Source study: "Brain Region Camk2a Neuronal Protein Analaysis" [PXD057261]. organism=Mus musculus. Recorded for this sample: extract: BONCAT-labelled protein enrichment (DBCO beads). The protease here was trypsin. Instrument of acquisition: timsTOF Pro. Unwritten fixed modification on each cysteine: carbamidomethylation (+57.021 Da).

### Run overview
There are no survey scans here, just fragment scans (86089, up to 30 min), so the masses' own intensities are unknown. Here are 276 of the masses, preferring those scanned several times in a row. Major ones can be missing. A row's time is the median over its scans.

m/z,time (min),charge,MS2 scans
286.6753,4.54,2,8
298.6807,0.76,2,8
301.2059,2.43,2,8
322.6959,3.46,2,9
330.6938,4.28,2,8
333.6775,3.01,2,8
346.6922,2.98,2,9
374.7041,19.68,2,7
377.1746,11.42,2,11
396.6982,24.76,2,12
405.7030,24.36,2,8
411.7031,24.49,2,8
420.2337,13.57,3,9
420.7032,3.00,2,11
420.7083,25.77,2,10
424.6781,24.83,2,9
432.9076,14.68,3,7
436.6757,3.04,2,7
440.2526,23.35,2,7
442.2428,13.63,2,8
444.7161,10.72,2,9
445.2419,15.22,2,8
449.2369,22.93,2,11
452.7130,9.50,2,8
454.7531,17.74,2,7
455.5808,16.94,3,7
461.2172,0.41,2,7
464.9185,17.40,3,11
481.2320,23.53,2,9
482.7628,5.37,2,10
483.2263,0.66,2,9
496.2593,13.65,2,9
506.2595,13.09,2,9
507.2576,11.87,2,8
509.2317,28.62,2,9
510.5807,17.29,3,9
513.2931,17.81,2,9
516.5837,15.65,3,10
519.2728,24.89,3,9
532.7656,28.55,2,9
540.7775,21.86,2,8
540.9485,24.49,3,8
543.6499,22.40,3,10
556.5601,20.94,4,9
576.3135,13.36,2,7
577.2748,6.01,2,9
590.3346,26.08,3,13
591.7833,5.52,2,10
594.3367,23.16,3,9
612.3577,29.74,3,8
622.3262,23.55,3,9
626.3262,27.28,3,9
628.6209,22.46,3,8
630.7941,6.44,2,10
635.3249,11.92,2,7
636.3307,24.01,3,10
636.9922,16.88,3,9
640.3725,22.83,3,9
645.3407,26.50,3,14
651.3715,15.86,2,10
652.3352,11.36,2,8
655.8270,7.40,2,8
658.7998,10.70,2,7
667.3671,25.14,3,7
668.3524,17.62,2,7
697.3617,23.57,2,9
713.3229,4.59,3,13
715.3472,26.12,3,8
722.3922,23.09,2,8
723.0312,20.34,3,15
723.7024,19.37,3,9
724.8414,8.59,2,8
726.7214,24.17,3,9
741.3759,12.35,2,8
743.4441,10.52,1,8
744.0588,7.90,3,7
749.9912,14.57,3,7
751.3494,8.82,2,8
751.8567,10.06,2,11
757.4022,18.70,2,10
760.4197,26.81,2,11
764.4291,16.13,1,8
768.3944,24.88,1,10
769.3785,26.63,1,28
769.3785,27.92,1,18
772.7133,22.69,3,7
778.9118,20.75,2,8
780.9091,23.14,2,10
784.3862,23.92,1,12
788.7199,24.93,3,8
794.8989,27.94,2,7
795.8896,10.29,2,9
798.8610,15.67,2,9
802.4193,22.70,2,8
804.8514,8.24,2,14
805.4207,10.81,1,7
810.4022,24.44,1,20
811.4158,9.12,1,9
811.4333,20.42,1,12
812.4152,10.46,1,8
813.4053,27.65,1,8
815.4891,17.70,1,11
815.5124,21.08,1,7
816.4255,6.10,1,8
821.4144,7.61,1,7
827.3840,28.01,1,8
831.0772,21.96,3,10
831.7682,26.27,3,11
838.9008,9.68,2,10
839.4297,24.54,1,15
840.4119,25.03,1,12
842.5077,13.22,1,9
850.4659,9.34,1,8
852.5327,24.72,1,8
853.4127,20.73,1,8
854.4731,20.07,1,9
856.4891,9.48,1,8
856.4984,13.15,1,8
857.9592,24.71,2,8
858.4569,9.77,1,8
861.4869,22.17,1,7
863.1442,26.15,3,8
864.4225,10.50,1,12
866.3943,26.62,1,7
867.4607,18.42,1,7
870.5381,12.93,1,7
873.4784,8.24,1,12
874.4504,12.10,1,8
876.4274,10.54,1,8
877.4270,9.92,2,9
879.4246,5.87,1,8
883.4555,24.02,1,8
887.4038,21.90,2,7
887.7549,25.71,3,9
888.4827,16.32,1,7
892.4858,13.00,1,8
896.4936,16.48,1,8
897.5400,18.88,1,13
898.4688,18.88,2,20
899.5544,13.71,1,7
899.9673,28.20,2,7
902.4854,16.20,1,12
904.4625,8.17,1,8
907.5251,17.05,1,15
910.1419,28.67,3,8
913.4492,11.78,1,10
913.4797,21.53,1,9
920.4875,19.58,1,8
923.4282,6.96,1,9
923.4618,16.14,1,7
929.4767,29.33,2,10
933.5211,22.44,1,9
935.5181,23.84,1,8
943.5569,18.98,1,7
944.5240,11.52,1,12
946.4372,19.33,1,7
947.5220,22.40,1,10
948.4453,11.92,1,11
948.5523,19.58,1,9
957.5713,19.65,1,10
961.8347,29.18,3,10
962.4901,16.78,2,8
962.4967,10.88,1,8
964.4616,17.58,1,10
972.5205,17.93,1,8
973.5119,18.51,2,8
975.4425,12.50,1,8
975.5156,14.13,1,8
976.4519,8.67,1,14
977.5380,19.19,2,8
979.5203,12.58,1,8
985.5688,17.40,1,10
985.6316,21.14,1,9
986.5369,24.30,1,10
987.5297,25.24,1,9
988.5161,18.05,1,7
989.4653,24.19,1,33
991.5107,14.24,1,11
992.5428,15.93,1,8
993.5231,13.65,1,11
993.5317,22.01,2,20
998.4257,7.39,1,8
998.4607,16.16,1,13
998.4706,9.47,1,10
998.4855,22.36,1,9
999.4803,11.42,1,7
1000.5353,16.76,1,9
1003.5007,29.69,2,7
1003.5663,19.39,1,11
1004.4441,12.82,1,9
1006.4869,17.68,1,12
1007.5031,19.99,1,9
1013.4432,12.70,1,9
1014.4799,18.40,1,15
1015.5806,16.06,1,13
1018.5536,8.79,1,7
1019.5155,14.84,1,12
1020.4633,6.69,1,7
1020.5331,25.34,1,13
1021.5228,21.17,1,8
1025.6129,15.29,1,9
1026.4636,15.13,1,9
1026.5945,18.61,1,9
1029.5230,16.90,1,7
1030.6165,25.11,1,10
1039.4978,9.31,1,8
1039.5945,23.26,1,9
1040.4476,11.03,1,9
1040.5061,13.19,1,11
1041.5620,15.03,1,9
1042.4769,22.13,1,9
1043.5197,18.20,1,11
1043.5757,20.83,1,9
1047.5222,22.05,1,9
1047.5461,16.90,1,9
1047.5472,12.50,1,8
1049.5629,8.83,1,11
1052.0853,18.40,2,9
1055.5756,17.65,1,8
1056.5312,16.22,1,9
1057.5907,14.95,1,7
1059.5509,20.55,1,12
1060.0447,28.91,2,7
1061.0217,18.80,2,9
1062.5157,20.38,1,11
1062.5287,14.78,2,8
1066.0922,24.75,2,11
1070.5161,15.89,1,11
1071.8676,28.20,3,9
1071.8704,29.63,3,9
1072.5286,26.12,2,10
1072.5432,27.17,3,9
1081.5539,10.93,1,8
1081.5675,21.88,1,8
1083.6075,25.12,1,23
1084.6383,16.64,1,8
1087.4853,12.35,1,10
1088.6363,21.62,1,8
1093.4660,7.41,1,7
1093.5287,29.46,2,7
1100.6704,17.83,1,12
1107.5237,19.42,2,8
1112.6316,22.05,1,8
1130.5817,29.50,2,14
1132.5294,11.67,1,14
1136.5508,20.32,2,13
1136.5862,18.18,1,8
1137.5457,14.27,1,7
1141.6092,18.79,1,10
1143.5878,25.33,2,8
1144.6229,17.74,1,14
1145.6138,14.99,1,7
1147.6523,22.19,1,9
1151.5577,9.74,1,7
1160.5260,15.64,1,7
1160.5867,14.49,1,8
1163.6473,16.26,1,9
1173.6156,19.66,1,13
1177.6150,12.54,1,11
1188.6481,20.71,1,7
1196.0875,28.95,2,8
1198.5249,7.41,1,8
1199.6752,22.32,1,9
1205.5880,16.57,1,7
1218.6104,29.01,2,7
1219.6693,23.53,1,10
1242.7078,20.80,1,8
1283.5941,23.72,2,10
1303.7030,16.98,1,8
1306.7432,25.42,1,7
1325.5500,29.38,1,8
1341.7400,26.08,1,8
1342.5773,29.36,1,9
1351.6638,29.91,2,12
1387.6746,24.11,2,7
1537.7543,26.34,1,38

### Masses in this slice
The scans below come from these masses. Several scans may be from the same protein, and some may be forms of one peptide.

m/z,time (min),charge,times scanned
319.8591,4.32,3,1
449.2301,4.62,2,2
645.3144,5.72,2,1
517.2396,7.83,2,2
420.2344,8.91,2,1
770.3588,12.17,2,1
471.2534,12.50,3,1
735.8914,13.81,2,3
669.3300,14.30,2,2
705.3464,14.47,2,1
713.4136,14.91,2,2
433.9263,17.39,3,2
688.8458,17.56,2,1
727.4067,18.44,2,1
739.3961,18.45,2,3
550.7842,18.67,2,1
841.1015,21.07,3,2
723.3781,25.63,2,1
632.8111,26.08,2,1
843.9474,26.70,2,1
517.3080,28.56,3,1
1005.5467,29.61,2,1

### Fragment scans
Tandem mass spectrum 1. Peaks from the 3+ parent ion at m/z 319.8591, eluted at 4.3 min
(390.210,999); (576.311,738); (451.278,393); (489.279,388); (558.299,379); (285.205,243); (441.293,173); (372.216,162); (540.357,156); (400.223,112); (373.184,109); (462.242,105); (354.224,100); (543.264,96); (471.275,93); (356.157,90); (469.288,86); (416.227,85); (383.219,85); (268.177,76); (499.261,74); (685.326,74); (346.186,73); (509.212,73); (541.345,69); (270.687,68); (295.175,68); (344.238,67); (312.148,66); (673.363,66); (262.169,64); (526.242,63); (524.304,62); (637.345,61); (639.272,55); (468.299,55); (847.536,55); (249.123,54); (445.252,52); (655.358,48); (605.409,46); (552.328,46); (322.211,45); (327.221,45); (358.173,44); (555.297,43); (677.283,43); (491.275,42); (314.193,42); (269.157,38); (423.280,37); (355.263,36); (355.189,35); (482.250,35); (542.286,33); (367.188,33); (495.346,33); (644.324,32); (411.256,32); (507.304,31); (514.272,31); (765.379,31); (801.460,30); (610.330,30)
Proposed peptide: RKPSVTNR
Probability correct: 0.99
Alternatives: n/a
From: SNF-related serine/threonine-protein kinase (Snrk, Q8VDU5)
Matched peaks:
* 390.210 = y3
* 489.279 = y4
* 576.311 = y5
* 673.363 = y6
* 801.460 = y7
* 285.205 = b2
* 469.288 = b4
* 373.184 = y3-NH3
* 558.299 = y5-H2O
* 655.358 = y6-H2O
* 268.177 = b2-NH3
* 451.278 = b4-H2O
* 383.219 = b7-H2O²⁺
* 441.293 = a4

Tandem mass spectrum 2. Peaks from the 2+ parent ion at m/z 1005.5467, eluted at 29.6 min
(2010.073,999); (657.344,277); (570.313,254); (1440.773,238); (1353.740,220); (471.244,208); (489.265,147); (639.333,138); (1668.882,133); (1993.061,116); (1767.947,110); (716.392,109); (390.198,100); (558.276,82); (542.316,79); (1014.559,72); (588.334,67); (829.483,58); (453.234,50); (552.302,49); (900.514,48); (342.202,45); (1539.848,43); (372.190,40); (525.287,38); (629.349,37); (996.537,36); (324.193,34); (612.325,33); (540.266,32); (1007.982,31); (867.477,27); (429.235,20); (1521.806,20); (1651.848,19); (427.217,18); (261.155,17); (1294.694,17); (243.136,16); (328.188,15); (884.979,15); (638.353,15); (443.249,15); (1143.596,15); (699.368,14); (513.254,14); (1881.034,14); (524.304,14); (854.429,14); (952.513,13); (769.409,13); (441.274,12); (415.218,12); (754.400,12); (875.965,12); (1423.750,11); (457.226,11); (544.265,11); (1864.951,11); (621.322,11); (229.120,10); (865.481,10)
Proposed peptide: ELVEVSPLENAIQVVENK
Probability correct: 0.99
Alternatives: n/a
From: Dedicator of cytokinesis protein 3 (Dock3, Q8CIQ7)
Matched peaks:
* 261.155 = y2
* 390.198 = y3
* 489.265 = y4
* 588.334 = y5
* 716.392 = y6
* 829.483 = y7
* 900.514 = y8
* 1014.559 = y9
* 1143.596 = y10
* 1353.740 = y12
* 1440.773 = y13
* 1539.848 = y14
* 1668.882 = y15
* 1767.947 = y16
* 1881.034 = y17
* 243.136 = b2
* 342.202 = b3
* 471.244 = b4
* 570.313 = b5
* 657.344 = b6
* 754.400 = b7
* 867.477 = b8
* 996.537 = b9
* 1294.694 = b12
* 1521.806 = b14
* 372.190 = y3-H2O
* 699.368 = y6-NH3
* 1423.750 = y13-NH3
* 1651.848 = y15-NH3
* 875.965 = y16-NH3²⁺
* 324.193 = b3-H2O
* 453.234 = b4-H2O
* 552.302 = b5-H2O
* 639.333 = b6-H2O
* 443.249 = a4
* 542.316 = a5
* 629.349 = a6
* 2010.073 = p
* 229.120 = internal VE
* 328.188 = internal VEV
* 415.218 = internal VEVS
* 427.217 = internal SPLE
* 441.274 = internal LVEV
* 638.353 = internal PLENAI

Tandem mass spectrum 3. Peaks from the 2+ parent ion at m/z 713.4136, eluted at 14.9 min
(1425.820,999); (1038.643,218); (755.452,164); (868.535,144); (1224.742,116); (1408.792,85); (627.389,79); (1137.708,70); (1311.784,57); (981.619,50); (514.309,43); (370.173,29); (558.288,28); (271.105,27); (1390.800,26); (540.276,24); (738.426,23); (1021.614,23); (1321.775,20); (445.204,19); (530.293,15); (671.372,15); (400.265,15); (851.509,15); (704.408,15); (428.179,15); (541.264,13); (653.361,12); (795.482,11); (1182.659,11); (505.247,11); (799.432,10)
Proposed peptide: NSSVGLIQLNRPK
Probability correct: 0.99
Alternatives: n/a
From: Enoyl-CoA hydratase, mitochondrial (Echs1, Q8BH95)
Matched peaks:
* 400.265 = y3
* 514.309 = y4
* 627.389 = y5
* 755.452 = y6
* 868.535 = y7
* 981.619 = y8
* 1038.643 = y9
* 1137.708 = y10
* 1224.742 = y11
* 1311.784 = y12
* 445.204 = b5
* 558.288 = b6
* 671.372 = b7
* 799.432 = b8
* 1182.659 = b11
* 738.426 = y6-NH3
* 851.509 = y7-NH3
* 1021.614 = y9-NH3
* 271.105 = b3-H2O
* 370.173 = b4-H2O
* 428.179 = b5-NH3
* 540.276 = b6-H2O
* 541.264 = b6-NH3
* 653.361 = b7-H2O
* 530.293 = a6
* 704.408 = p-H2O²⁺
* 1425.820 = p

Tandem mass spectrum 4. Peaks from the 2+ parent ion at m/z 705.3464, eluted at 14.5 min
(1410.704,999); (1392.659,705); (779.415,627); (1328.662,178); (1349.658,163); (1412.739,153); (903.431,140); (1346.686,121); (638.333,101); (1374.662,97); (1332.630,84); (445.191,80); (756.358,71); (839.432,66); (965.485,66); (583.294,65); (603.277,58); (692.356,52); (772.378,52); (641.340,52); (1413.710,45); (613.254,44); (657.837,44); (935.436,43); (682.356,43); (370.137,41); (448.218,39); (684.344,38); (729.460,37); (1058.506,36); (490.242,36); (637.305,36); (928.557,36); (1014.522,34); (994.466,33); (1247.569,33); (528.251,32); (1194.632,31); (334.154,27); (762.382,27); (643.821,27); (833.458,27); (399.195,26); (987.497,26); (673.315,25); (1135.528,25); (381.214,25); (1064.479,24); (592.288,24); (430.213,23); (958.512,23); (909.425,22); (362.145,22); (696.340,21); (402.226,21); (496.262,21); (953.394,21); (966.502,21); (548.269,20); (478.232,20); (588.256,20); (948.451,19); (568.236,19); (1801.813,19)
Proposed peptide: LDDTWPVSPHSR
Probability correct: 0.90
Alternatives: n/a
From: HCLS1-associated protein X-1 (Hax1, O35387)
Matched peaks:
* 496.262 = y4
* 583.294 = y5
* 682.356 = y6
* 779.415 = y7
* 965.485 = y8
* 445.191 = b4
* 762.382 = y7-NH3
* 613.254 = b5-H2O
* 696.340 = p-H2O²⁺

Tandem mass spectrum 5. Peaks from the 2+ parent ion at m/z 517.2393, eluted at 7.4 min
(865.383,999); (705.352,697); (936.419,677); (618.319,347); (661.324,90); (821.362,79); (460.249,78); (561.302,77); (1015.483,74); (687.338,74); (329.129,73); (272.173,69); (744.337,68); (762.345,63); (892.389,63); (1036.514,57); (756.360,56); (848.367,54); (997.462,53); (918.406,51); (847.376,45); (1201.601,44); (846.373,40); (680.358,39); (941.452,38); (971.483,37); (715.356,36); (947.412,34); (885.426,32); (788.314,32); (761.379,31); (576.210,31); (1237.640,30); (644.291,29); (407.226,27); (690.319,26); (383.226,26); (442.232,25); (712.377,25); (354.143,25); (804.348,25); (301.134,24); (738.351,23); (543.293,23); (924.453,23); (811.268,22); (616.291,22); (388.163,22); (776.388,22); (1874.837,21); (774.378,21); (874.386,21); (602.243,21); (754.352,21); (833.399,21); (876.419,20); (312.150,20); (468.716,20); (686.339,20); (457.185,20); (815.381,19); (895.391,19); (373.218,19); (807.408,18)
Proposed peptide: PACSGTSTPR
Probability correct: 0.99
Alternatives: n/a
From: Dedicator of cytokinesis protein 3 (Dock3, Q8CIQ7)
Matched peaks:
* 272.173 = y2
* 373.218 = y3
* 460.249 = y4
* 561.302 = y5
* 618.319 = y6
* 705.352 = y7
* 865.383 = y8
* 936.419 = y9
* 468.716 = y9²⁺
* 329.129 = b3
* 543.293 = y5-H2O
* 687.338 = y7-H2O
* 847.376 = y8-H2O
* 848.367 = y8-NH3
* 918.406 = y9-H2O
* 301.134 = a3

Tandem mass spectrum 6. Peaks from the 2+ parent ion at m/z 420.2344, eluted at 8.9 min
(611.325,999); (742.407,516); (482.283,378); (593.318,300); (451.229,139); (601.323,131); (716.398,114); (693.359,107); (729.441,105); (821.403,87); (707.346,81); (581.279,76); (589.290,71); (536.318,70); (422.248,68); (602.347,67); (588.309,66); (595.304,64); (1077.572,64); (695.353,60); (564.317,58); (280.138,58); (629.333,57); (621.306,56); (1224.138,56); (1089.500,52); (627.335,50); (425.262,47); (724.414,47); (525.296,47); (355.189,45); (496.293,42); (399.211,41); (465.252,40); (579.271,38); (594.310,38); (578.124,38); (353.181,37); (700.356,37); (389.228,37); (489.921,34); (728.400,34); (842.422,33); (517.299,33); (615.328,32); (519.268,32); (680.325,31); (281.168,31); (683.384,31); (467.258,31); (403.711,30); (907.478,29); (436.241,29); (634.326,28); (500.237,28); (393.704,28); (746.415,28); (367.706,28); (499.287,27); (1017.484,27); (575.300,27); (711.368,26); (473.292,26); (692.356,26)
Proposed peptide: PPQQIEK
Probability correct: 0.95
Alternatives: n/a
From: F-actin-capping protein subunit beta (Capzb, P47757)
Matched peaks:
* 517.299 = y4
* 742.407 = y6
* 451.229 = b4
* 564.317 = b5
* 693.359 = b6
* 499.287 = y4-H2O
* 627.335 = y5-H2O
* 536.318 = a5

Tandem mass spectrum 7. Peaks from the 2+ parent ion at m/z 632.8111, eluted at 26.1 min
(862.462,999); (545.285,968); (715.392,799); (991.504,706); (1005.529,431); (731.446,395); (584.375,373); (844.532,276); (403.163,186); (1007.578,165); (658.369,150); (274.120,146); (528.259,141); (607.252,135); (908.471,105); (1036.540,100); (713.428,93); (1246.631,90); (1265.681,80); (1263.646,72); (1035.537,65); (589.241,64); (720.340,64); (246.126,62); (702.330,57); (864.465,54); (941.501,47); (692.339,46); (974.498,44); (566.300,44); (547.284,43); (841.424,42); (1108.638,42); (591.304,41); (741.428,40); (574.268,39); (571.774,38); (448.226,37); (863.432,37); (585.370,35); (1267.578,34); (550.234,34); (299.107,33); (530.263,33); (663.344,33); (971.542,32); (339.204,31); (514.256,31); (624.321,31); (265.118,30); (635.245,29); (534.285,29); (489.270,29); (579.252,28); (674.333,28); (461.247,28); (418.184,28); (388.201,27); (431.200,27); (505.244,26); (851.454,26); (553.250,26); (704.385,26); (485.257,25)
Proposed peptide: SWEFGIPLCR
Probability correct: 0.99
Alternatives: n/a
From: Dedicator of cytokinesis protein 3 (Dock3, Q8CIQ7)
Matched peaks:
* 448.226 = y3
* 545.285 = y4
* 658.369 = y5
* 715.392 = y6
* 862.462 = y7
* 991.504 = y8
* 274.120 = b2
* 403.163 = b3
* 550.234 = b4
* 607.252 = b5
* 720.340 = b6
* 431.200 = y3-NH3
* 528.259 = y4-NH3
* 589.241 = b5-H2O
* 702.330 = b6-H2O
* 246.126 = a2
* 692.339 = a6
Another precursor seems to contribute: LFPGFDLETVK (2+, m/z 633.34): y6 704.385, y7 851.454, y8 908.471, y9 1005.529

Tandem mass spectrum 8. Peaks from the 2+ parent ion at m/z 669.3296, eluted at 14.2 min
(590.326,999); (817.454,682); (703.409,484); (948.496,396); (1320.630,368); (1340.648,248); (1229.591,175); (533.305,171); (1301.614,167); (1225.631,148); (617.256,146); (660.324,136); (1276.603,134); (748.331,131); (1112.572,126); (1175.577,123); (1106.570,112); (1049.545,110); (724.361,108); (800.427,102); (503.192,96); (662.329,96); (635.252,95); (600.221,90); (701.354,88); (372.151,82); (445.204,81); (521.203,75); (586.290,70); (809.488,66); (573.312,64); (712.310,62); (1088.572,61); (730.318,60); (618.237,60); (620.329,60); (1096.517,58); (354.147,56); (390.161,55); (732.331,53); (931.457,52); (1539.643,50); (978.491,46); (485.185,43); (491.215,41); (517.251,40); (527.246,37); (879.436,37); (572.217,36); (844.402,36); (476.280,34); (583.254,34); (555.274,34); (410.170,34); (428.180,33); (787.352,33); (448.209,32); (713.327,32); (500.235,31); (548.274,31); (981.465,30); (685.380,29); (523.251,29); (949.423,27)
Proposed peptide: SGSGTMNLGGSLTR
Probability correct: 0.99
Alternatives: n/a
From: F-actin-capping protein subunit beta (Capzb, P47757)
Matched peaks:
* 476.280 = y4
* 533.305 = y5
* 590.326 = y6
* 703.409 = y7
* 817.454 = y8
* 948.496 = y9
* 1049.545 = y10
* 1106.570 = y11
* 390.161 = b5
* 521.203 = b6
* 635.252 = b7
* 748.331 = b8
* 800.427 = y8-NH3
* 931.457 = y9-NH3
* 1175.577 = y12-H2O
* 372.151 = b5-H2O
* 503.192 = b6-H2O
* 730.318 = b8-H2O
* 787.352 = b9-H2O
* 660.324 = p-H2O²⁺

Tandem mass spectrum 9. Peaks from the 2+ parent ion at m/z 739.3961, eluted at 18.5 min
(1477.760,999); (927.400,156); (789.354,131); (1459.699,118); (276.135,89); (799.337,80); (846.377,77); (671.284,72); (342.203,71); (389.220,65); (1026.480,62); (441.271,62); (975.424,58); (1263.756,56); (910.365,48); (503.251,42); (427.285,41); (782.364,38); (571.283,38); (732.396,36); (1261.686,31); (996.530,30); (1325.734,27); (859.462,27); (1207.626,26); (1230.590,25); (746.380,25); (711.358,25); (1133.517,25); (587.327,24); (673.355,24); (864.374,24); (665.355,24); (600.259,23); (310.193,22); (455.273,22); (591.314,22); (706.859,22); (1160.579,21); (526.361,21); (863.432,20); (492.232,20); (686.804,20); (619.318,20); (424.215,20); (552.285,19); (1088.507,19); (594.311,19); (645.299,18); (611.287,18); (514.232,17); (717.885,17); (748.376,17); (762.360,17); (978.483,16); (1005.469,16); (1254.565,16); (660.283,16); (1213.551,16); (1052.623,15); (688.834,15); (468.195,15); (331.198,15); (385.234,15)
Proposed peptide: (-17.03)-QLLSGHLTQDQVR
Probability correct: 0.90
Alternatives: n/a
From: Dedicator of cytokinesis protein 3 (Dock3, Q8CIQ7)
Matched peaks:
* 746.380 = y6
* 859.462 = y7
* 996.530 = y8
* 619.318 = b6
* 732.396 = b7
Another precursor seems to contribute: FQILEGPPESM(+15.99)GR (2+, m/z 738.86): b2 276.135, b3 389.220, y7 789.354, y8 846.377, y9 975.424, y10 1088.507

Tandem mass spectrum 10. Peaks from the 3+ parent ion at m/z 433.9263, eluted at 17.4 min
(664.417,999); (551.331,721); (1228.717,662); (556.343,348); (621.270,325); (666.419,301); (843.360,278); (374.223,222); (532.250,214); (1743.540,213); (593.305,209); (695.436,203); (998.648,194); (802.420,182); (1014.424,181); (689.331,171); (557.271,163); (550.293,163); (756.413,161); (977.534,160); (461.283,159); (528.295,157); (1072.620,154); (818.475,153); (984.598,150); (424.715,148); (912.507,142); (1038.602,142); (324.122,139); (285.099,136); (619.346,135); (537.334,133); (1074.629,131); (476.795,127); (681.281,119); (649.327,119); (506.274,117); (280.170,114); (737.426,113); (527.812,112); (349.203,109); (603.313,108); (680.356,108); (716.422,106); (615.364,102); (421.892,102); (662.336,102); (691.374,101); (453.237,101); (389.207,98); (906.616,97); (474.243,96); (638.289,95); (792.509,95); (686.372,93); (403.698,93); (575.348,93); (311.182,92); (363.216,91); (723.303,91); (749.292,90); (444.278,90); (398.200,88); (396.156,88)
Proposed peptide: no peptide assigned

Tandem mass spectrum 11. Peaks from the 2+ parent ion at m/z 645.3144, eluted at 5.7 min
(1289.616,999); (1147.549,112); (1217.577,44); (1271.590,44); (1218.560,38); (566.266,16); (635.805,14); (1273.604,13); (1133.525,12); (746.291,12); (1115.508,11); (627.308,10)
Proposed peptide: AAPSSSSGAGDARR
Probability correct: 0.60
Alternatives: something else - 0.40
From: Lysophosphatidylcholine acyltransferase 1 (Lpcat1, Q3TFD2), if the peptide is right
Matched peaks:
* 1147.549 = y12
* 1218.560 = y13
* 1115.508 = b13
* 1289.616 = p

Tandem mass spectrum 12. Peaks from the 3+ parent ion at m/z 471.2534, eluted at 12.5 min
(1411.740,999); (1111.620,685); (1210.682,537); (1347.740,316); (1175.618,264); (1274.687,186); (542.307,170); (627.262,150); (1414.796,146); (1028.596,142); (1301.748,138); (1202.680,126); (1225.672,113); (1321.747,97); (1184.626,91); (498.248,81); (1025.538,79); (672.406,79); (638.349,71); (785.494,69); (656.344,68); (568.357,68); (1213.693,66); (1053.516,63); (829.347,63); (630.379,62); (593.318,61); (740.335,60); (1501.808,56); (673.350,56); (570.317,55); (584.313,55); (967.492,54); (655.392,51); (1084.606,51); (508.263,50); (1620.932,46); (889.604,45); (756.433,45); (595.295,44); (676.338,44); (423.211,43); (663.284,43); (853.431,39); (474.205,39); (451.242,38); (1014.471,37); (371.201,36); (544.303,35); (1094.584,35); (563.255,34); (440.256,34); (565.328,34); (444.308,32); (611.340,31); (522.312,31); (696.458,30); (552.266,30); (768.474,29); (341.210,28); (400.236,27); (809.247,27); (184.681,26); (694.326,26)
Proposed peptide: HVM(+15.99)NELIDLRR
Probability correct: 0.99
Alternatives: n/a
From: Dedicator of cytokinesis protein 3 (Dock3, Q8CIQ7)
Matched peaks:
* 444.308 = y3
* 672.406 = y5
* 785.494 = y6
* 1028.596 = y8
* 1175.618 = y9
* 1274.687 = y10
* 627.262 = b5
* 740.335 = b6
* 853.431 = b7
* 542.307 = y4-NH3
* 655.392 = y5-NH3
* 768.474 = y6-NH3
* 1111.620 = y9-CH4SO
* 1210.682 = y10-CH4SO
* 563.255 = b5-CH4SO
* 676.338 = b6-CH4SO
* 1411.740 = p

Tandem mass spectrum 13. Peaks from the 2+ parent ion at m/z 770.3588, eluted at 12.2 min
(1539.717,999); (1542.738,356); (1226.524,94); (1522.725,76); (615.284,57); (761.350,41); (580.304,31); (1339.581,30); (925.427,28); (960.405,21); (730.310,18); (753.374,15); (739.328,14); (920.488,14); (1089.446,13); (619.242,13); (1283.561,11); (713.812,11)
Proposed peptide: QGCRDLTEELYR
Probability correct: 0.60
Alternatives: something else - 0.40
From: E3 ubiquitin-protein ligase RNF213 (Rnf213, E9Q555), if the peptide is right
Matched peaks:
* 580.304 = y4
* 960.405 = b8
* 1089.446 = b9
* 761.350 = p-H2O²⁺
* 1539.717 = p

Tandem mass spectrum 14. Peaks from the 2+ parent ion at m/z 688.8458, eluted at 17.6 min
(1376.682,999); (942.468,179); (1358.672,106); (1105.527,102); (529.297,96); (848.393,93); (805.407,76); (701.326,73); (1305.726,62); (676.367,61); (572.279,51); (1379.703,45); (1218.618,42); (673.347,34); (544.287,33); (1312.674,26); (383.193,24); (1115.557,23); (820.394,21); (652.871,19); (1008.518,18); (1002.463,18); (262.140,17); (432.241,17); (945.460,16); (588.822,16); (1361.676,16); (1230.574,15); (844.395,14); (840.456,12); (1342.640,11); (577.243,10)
Proposed peptide: ASLYHEFPGLDK
Probability correct: 0.99
Alternatives: n/a
From: Dedicator of cytokinesis protein 3 (Dock3, Q8CIQ7)
Matched peaks:
* 262.140 = y2
* 432.241 = y4
* 529.297 = y5
* 676.367 = y6
* 805.407 = y7
* 942.468 = y8
* 1105.527 = y9
* 1218.618 = y10
* 572.279 = b5
* 701.326 = b6
* 848.393 = b7
* 945.460 = b8
* 1002.463 = b9
* 1115.557 = b10
* 1230.574 = b11
* 544.287 = a5
* 820.394 = a7
* 1376.682 = p
* 383.193 = internal PGLD
* 577.243 = internal YHEF

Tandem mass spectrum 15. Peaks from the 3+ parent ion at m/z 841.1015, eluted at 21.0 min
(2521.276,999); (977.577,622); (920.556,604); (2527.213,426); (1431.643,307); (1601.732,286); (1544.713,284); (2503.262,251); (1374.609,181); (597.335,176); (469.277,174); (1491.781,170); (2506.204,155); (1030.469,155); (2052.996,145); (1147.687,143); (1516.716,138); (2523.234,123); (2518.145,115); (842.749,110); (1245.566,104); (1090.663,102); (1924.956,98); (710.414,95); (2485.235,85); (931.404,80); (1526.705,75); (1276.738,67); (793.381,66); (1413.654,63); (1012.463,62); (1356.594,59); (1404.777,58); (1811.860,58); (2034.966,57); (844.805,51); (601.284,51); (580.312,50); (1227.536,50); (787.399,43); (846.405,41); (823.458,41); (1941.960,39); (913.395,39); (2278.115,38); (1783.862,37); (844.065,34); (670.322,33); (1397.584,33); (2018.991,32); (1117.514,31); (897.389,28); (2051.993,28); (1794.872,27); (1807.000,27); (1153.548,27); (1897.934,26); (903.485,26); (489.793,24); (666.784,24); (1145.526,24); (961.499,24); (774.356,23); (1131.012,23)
Proposed peptide: EDKDLDSQVSQEGLGPLLQPQPK
Probability correct: 0.99
Alternatives: n/a
From: HCLS1-associated protein X-1 (Hax1, O35387)
Matched peaks:
* 469.277 = y4
* 597.335 = y5
* 710.414 = y6
* 920.556 = y8
* 977.577 = y9
* 1090.663 = y10
* 1147.687 = y11
* 1276.738 = y12
* 1404.777 = y13
* 903.485 = y17²⁺
* 601.284 = b5
* 931.404 = b8
* 1030.469 = b9
* 1117.514 = b10
* 1245.566 = b11
* 1374.609 = b12
* 1431.643 = b13
* 1544.713 = b14
* 1601.732 = b15
* 1811.860 = b17
* 1924.956 = b18
* 2052.996 = b19
* 2278.115 = b21
* 580.312 = y5-NH3
* 913.395 = b8-H2O
* 1012.463 = b9-H2O
* 1227.536 = b11-H2O
* 1356.594 = b12-H2O
* 1526.705 = b14-H2O
* 1794.872 = b17-NH3
* 2034.966 = b19-H2O
* 1516.716 = a14
* 1783.862 = a17
* 2521.276 = p

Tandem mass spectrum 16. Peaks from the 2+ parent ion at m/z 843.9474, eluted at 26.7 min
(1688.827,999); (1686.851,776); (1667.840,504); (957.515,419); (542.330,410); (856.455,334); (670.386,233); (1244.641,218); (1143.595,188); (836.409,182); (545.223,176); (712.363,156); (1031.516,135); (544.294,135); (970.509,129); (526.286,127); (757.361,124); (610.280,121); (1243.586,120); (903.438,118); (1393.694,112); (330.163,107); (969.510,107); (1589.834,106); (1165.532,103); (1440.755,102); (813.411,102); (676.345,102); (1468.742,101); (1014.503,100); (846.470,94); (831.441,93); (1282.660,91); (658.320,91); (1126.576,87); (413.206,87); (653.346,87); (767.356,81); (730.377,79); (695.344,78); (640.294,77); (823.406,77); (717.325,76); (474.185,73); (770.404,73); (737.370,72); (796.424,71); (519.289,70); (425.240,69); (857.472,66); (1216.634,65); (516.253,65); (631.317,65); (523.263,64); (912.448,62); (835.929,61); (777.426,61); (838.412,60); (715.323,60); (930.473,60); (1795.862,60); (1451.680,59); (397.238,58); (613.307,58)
Proposed peptide: LDTITWTWQGPGALK
Probability correct: 0.99
Alternatives: n/a
From: Lysophosphatidylcholine acyltransferase 1 (Lpcat1, Q3TFD2)
Matched peaks:
* 542.330 = y6
* 670.386 = y7
* 957.515 = y9
* 1143.595 = y10
* 1244.641 = y11
* 330.163 = b3
* 544.294 = b5
* 730.377 = b6
* 1126.576 = y10-NH3
* 1440.755 = y13-H2O
* 425.240 = b4-H2O
* 526.286 = b5-H2O
* 712.363 = b6-H2O
* 813.411 = b7-H2O

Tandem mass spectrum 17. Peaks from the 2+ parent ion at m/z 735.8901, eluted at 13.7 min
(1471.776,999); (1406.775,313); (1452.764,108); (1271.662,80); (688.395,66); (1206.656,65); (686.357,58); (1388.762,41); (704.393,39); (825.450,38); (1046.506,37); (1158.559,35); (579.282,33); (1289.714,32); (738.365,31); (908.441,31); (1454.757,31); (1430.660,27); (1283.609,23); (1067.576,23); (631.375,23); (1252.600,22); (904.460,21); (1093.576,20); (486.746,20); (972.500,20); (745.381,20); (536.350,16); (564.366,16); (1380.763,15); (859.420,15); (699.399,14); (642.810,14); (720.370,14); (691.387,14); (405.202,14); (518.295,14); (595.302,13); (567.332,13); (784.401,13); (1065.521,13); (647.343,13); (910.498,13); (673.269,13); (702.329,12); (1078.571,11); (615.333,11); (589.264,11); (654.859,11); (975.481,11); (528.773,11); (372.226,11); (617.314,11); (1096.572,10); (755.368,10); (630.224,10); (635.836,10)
Proposed peptide: VTLGQM(+15.99)HGLLTER
Probability correct: 0.90
Alternatives: n/a
From: [Pyruvate dehydrogenase [acetyl-transferring]]-phosphatase 1, mitochondrial (Pdp1, Q3UV70)
Matched peaks:
* 405.202 = y3
* 518.295 = y4
* 631.375 = y5
* 688.395 = y6
* 825.450 = y7
* 972.500 = y8
* 486.746 = y8²⁺
* 579.282 = y10²⁺
* 635.836 = y11²⁺
* 686.357 = y12²⁺
* 1093.576 = y10-CH4SO
* 1206.656 = y11-CH4SO

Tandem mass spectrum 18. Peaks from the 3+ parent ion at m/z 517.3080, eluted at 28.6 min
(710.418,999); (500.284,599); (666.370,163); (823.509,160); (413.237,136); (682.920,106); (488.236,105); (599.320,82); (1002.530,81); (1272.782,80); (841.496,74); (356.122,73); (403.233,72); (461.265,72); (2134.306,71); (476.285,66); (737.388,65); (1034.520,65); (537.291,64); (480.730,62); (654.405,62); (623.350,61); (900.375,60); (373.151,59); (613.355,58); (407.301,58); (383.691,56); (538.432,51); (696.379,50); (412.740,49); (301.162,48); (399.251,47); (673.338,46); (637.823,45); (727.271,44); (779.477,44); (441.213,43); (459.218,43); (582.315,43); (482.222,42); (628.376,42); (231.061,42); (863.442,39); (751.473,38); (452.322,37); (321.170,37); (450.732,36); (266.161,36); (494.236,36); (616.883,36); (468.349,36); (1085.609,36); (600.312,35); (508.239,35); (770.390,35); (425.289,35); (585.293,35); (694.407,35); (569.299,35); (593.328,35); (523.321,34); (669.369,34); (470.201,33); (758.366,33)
Proposed peptide: WGEIIKLPIPIDR
Probability correct: 0.99
Alternatives: n/a
From: Dedicator of cytokinesis protein 3 (Dock3, Q8CIQ7)
Matched peaks:
* 403.233 = y3
* 500.284 = y4
* 613.355 = y5
* 710.418 = y6
* 823.509 = y7
* 373.151 = b3
* 599.320 = b5
* 413.237 = internal GEII
* 452.322 = internal IKLP

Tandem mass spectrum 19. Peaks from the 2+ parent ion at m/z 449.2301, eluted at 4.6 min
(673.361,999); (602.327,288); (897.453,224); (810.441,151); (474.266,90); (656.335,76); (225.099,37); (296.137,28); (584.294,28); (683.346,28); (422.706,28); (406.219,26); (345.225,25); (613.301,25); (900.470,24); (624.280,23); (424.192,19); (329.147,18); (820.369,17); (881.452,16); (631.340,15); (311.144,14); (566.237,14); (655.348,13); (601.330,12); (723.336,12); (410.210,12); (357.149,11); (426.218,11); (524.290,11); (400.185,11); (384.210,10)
Proposed peptide: SHAQEAVR
Probability correct: 0.99
Alternatives: n/a
From: Dedicator of cytokinesis protein 3 (Dock3, Q8CIQ7)
Matched peaks:
* 345.225 = y3
* 474.266 = y4
* 602.327 = y5
* 673.361 = y6
* 225.099 = b2
* 296.137 = b3
* 424.192 = b4
* 624.280 = b6
* 723.336 = b7
* 655.348 = y6-H2O
* 656.335 = y6-NH3
* 897.453 = p
* 329.147 = internal AQE
* 400.185 = internal AQEA

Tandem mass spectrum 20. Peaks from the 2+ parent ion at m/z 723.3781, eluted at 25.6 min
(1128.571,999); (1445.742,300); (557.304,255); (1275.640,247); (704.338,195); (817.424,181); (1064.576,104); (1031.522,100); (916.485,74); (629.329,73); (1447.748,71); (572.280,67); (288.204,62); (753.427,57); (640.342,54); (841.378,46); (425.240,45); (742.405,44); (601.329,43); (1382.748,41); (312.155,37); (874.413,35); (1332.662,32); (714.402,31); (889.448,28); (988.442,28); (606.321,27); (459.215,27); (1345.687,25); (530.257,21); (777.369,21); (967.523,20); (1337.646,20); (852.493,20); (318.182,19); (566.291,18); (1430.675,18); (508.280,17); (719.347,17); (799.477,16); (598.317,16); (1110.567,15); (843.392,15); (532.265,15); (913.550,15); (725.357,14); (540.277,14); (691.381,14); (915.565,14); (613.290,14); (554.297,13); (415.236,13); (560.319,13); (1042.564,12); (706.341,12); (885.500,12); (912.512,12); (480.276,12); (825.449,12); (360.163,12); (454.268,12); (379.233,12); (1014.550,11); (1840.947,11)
Proposed peptide: LGFPDVIM(+15.99)PGDIR
Probability correct: 0.99
Alternatives: n/a
From: Dedicator of cytokinesis protein 3 (Dock3, Q8CIQ7)
Matched peaks:
* 288.204 = y2
* 557.304 = y5
* 704.338 = y6
* 817.424 = y7
* 916.485 = y8
* 1031.522 = y9
* 1128.571 = y10
* 1275.640 = y11
* 1332.662 = y12
* 318.182 = b3
* 415.236 = b4
* 530.257 = b5
* 629.329 = b6
* 742.405 = b7
* 889.448 = b8
* 540.277 = y5-NH3
* 640.342 = y6-CH4SO
* 753.427 = y7-CH4SO
* 852.493 = y8-CH4SO
* 967.523 = y9-CH4SO
* 1064.576 = y10-CH4SO
* 1110.567 = y10-H2O
* 825.449 = b8-CH4SO
* 691.381 = p-CH4SO²⁺
* 1445.742 = p
* 312.155 = internal PDV
* 425.240 = internal PDVI

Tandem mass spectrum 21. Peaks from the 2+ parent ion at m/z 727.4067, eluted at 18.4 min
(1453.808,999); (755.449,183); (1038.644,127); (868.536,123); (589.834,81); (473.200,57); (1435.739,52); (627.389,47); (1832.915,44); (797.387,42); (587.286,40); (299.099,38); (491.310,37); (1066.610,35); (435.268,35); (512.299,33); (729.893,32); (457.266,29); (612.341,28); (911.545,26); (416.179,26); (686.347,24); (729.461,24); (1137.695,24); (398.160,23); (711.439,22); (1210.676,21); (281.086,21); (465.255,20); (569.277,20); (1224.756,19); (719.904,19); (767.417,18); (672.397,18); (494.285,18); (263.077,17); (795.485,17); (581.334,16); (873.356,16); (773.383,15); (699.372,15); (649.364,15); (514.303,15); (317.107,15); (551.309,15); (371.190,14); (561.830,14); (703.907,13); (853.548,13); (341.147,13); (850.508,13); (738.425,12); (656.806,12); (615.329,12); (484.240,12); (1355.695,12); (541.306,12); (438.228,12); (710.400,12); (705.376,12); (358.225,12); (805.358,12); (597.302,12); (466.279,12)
Against scan 3, this peptide measures about 27.99 Da heavier. Shared peaks include that scan's y4, y5, y6, y7, y9, y10 and y11. Moved by the same mass: scan 3's b5 to 473.200, b7 to 699.372.
Proposed peptide: (+27.99)-NSSVGLIQLNRPK
Probability correct: 0.85
Alternatives: something else - 0.15
From: Enoyl-CoA hydratase, mitochondrial (Echs1, Q8BH95)
Matched peaks:
* 514.303 = y4
* 627.389 = y5
* 755.449 = y6
* 868.536 = y7
* 491.310 = y8²⁺
* 1038.644 = y9
* 1137.695 = y10
* 1224.756 = y11
* 317.107 = b3
* 416.179 = b4
* 473.200 = b5
* 699.372 = b7
* 1210.676 = b11
* 738.425 = y6-NH3
* 299.099 = b3-H2O
* 398.160 = b4-H2O
* 1453.808 = p

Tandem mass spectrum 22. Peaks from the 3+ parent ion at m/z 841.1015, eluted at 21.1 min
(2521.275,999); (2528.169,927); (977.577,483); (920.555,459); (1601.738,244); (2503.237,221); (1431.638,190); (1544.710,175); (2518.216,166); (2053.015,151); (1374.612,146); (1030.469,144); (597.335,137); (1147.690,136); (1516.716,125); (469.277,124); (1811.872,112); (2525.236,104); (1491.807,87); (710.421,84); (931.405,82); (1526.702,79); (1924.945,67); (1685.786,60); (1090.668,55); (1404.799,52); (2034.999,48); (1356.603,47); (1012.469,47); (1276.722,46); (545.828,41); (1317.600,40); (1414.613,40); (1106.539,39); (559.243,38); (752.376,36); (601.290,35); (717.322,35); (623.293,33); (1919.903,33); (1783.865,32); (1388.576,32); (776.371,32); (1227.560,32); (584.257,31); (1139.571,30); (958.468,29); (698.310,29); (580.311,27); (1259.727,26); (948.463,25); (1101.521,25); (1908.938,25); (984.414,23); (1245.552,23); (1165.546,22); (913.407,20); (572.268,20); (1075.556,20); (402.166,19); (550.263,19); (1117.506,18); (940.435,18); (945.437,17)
The same precursor as scan 15 and at about the same time. Shared peaks include scan 15's y5, y6, y8, y9, y10, y11, y12 and y13.
Proposed peptide: EDKDLDSQVSQEGLGPLLQPQPK
Probability correct: 0.99
Alternatives: n/a
From: HCLS1-associated protein X-1 (Hax1, O35387)
Matched peaks:
* 469.277 = y4
* 597.335 = y5
* 710.421 = y6
* 920.555 = y8
* 977.577 = y9
* 1090.668 = y10
* 545.828 = y10²⁺
* 1147.690 = y11
* 1276.722 = y12
* 1404.799 = y13
* 1491.807 = y14
* 601.290 = b5
* 931.405 = b8
* 1030.469 = b9
* 1117.506 = b10
* 559.243 = b10²⁺
* 1245.552 = b11
* 623.293 = b11²⁺
* 1374.612 = b12
* 1431.638 = b13
* 1544.710 = b14
* 1601.738 = b15
* 1811.872 = b17
* 1924.945 = b18
* 2053.015 = b19
* 1139.571 = b21²⁺
* 580.311 = y5-NH3
* 584.257 = b5-NH3
* 698.310 = b6-H2O
* 913.407 = b8-H2O
* 1012.469 = b9-H2O
* 1227.560 = b11-H2O
* 1356.603 = b12-H2O
* 1414.613 = b13-NH3
* 1526.702 = b14-H2O
* 2034.999 = b19-H2O
* 1516.716 = a14
* 1783.865 = a17
* 2521.275 = p
* 402.166 = internal SQEG

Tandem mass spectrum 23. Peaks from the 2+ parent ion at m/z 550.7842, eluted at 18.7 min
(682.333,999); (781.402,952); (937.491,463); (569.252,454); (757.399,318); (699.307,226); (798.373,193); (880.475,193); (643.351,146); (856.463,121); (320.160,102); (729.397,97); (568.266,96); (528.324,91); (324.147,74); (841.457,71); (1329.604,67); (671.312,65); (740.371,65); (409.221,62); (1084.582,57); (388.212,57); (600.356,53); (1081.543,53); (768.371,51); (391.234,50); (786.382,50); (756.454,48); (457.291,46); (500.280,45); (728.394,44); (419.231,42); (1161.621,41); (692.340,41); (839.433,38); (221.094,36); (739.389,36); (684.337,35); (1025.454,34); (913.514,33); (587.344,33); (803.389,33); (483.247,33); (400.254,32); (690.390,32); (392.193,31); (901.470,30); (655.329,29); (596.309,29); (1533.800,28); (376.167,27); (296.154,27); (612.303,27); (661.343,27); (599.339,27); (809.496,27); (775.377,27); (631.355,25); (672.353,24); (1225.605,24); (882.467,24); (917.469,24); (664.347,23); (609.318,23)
Proposed peptide: YGVVICSFR
Probability correct: 0.99
Alternatives: n/a
From: Dedicator of cytokinesis protein 3 (Dock3, Q8CIQ7)
Matched peaks:
* 409.221 = y3
* 569.252 = y4
* 682.333 = y5
* 781.402 = y6
* 880.475 = y7
* 937.491 = y8
* 221.094 = b2
* 320.160 = b3
* 419.231 = b4
* 692.340 = b6
* 392.193 = y3-NH3
* 391.234 = a4
* 664.347 = a6

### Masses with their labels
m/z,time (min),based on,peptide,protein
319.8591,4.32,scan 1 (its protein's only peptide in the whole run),RKPSVTNR,Snrk (rests on one peptide)
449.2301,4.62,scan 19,SHAQEAVR,Dock3
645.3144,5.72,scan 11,AAPSSSSGAGDARR (uncertain),"Lpcat1, if the peptide is right"
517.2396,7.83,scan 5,PACSGTSTPR,Dock3
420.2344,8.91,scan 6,PPQQIEK,Capzb
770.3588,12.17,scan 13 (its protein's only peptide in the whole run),QGCRDLTEELYR (uncertain),"Rnf213, if the peptide is right (rests on one peptide)"
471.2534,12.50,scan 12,HVM(+15.99)NELIDLRR,Dock3
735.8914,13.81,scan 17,VTLGQM(+15.99)HGLLTER,Pdp1
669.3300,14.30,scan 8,SGSGTMNLGGSLTR,Capzb
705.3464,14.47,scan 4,LDDTWPVSPHSR,Hax1
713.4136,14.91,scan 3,NSSVGLIQLNRPK,Echs1
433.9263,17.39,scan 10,unlabelled,-
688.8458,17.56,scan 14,ASLYHEFPGLDK,Dock3
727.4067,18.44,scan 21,(+27.99)-NSSVGLIQLNRPK,Echs1
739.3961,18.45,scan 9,(-17.03)-QLLSGHLTQDQVR,Dock3
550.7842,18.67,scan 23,YGVVICSFR,Dock3
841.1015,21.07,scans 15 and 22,EDKDLDSQVSQEGLGPLLQPQPK,Hax1
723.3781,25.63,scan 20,LGFPDVIM(+15.99)PGDIR,Dock3
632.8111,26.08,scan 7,SWEFGIPLCR,Dock3
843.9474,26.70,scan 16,LDTITWTWQGPGALK,Lpcat1
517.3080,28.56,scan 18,WGEIIKLPIPIDR,Dock3
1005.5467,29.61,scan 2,ELVEVSPLENAIQVVENK,Dock3

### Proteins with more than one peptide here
- Scans 2, 5, 7, 9, 12, 14, 18, 19, 20 and 23: 10 peptides of Dedicator of cytokinesis protein 3 (Dock3, Q8CIQ7). These scans cover residues 10-18, 117-140, 409-421, 487-499, 921-928, 1303-1312, 1497-1514, 1621-1632 and 1635-1644 of its 2027 residues.
- Scans 4, 15 and 22: 2 peptides of HCLS1-associated protein X-1 (Hax1, O35387). These scans cover residues 170-181 and 184-206 of its 280 residues.
- Scans 6 and 8: 2 peptides of F-actin-capping protein subunit beta (Capzb, P47757). These scans cover residues 17-23 and 182-195 of its 277 residues.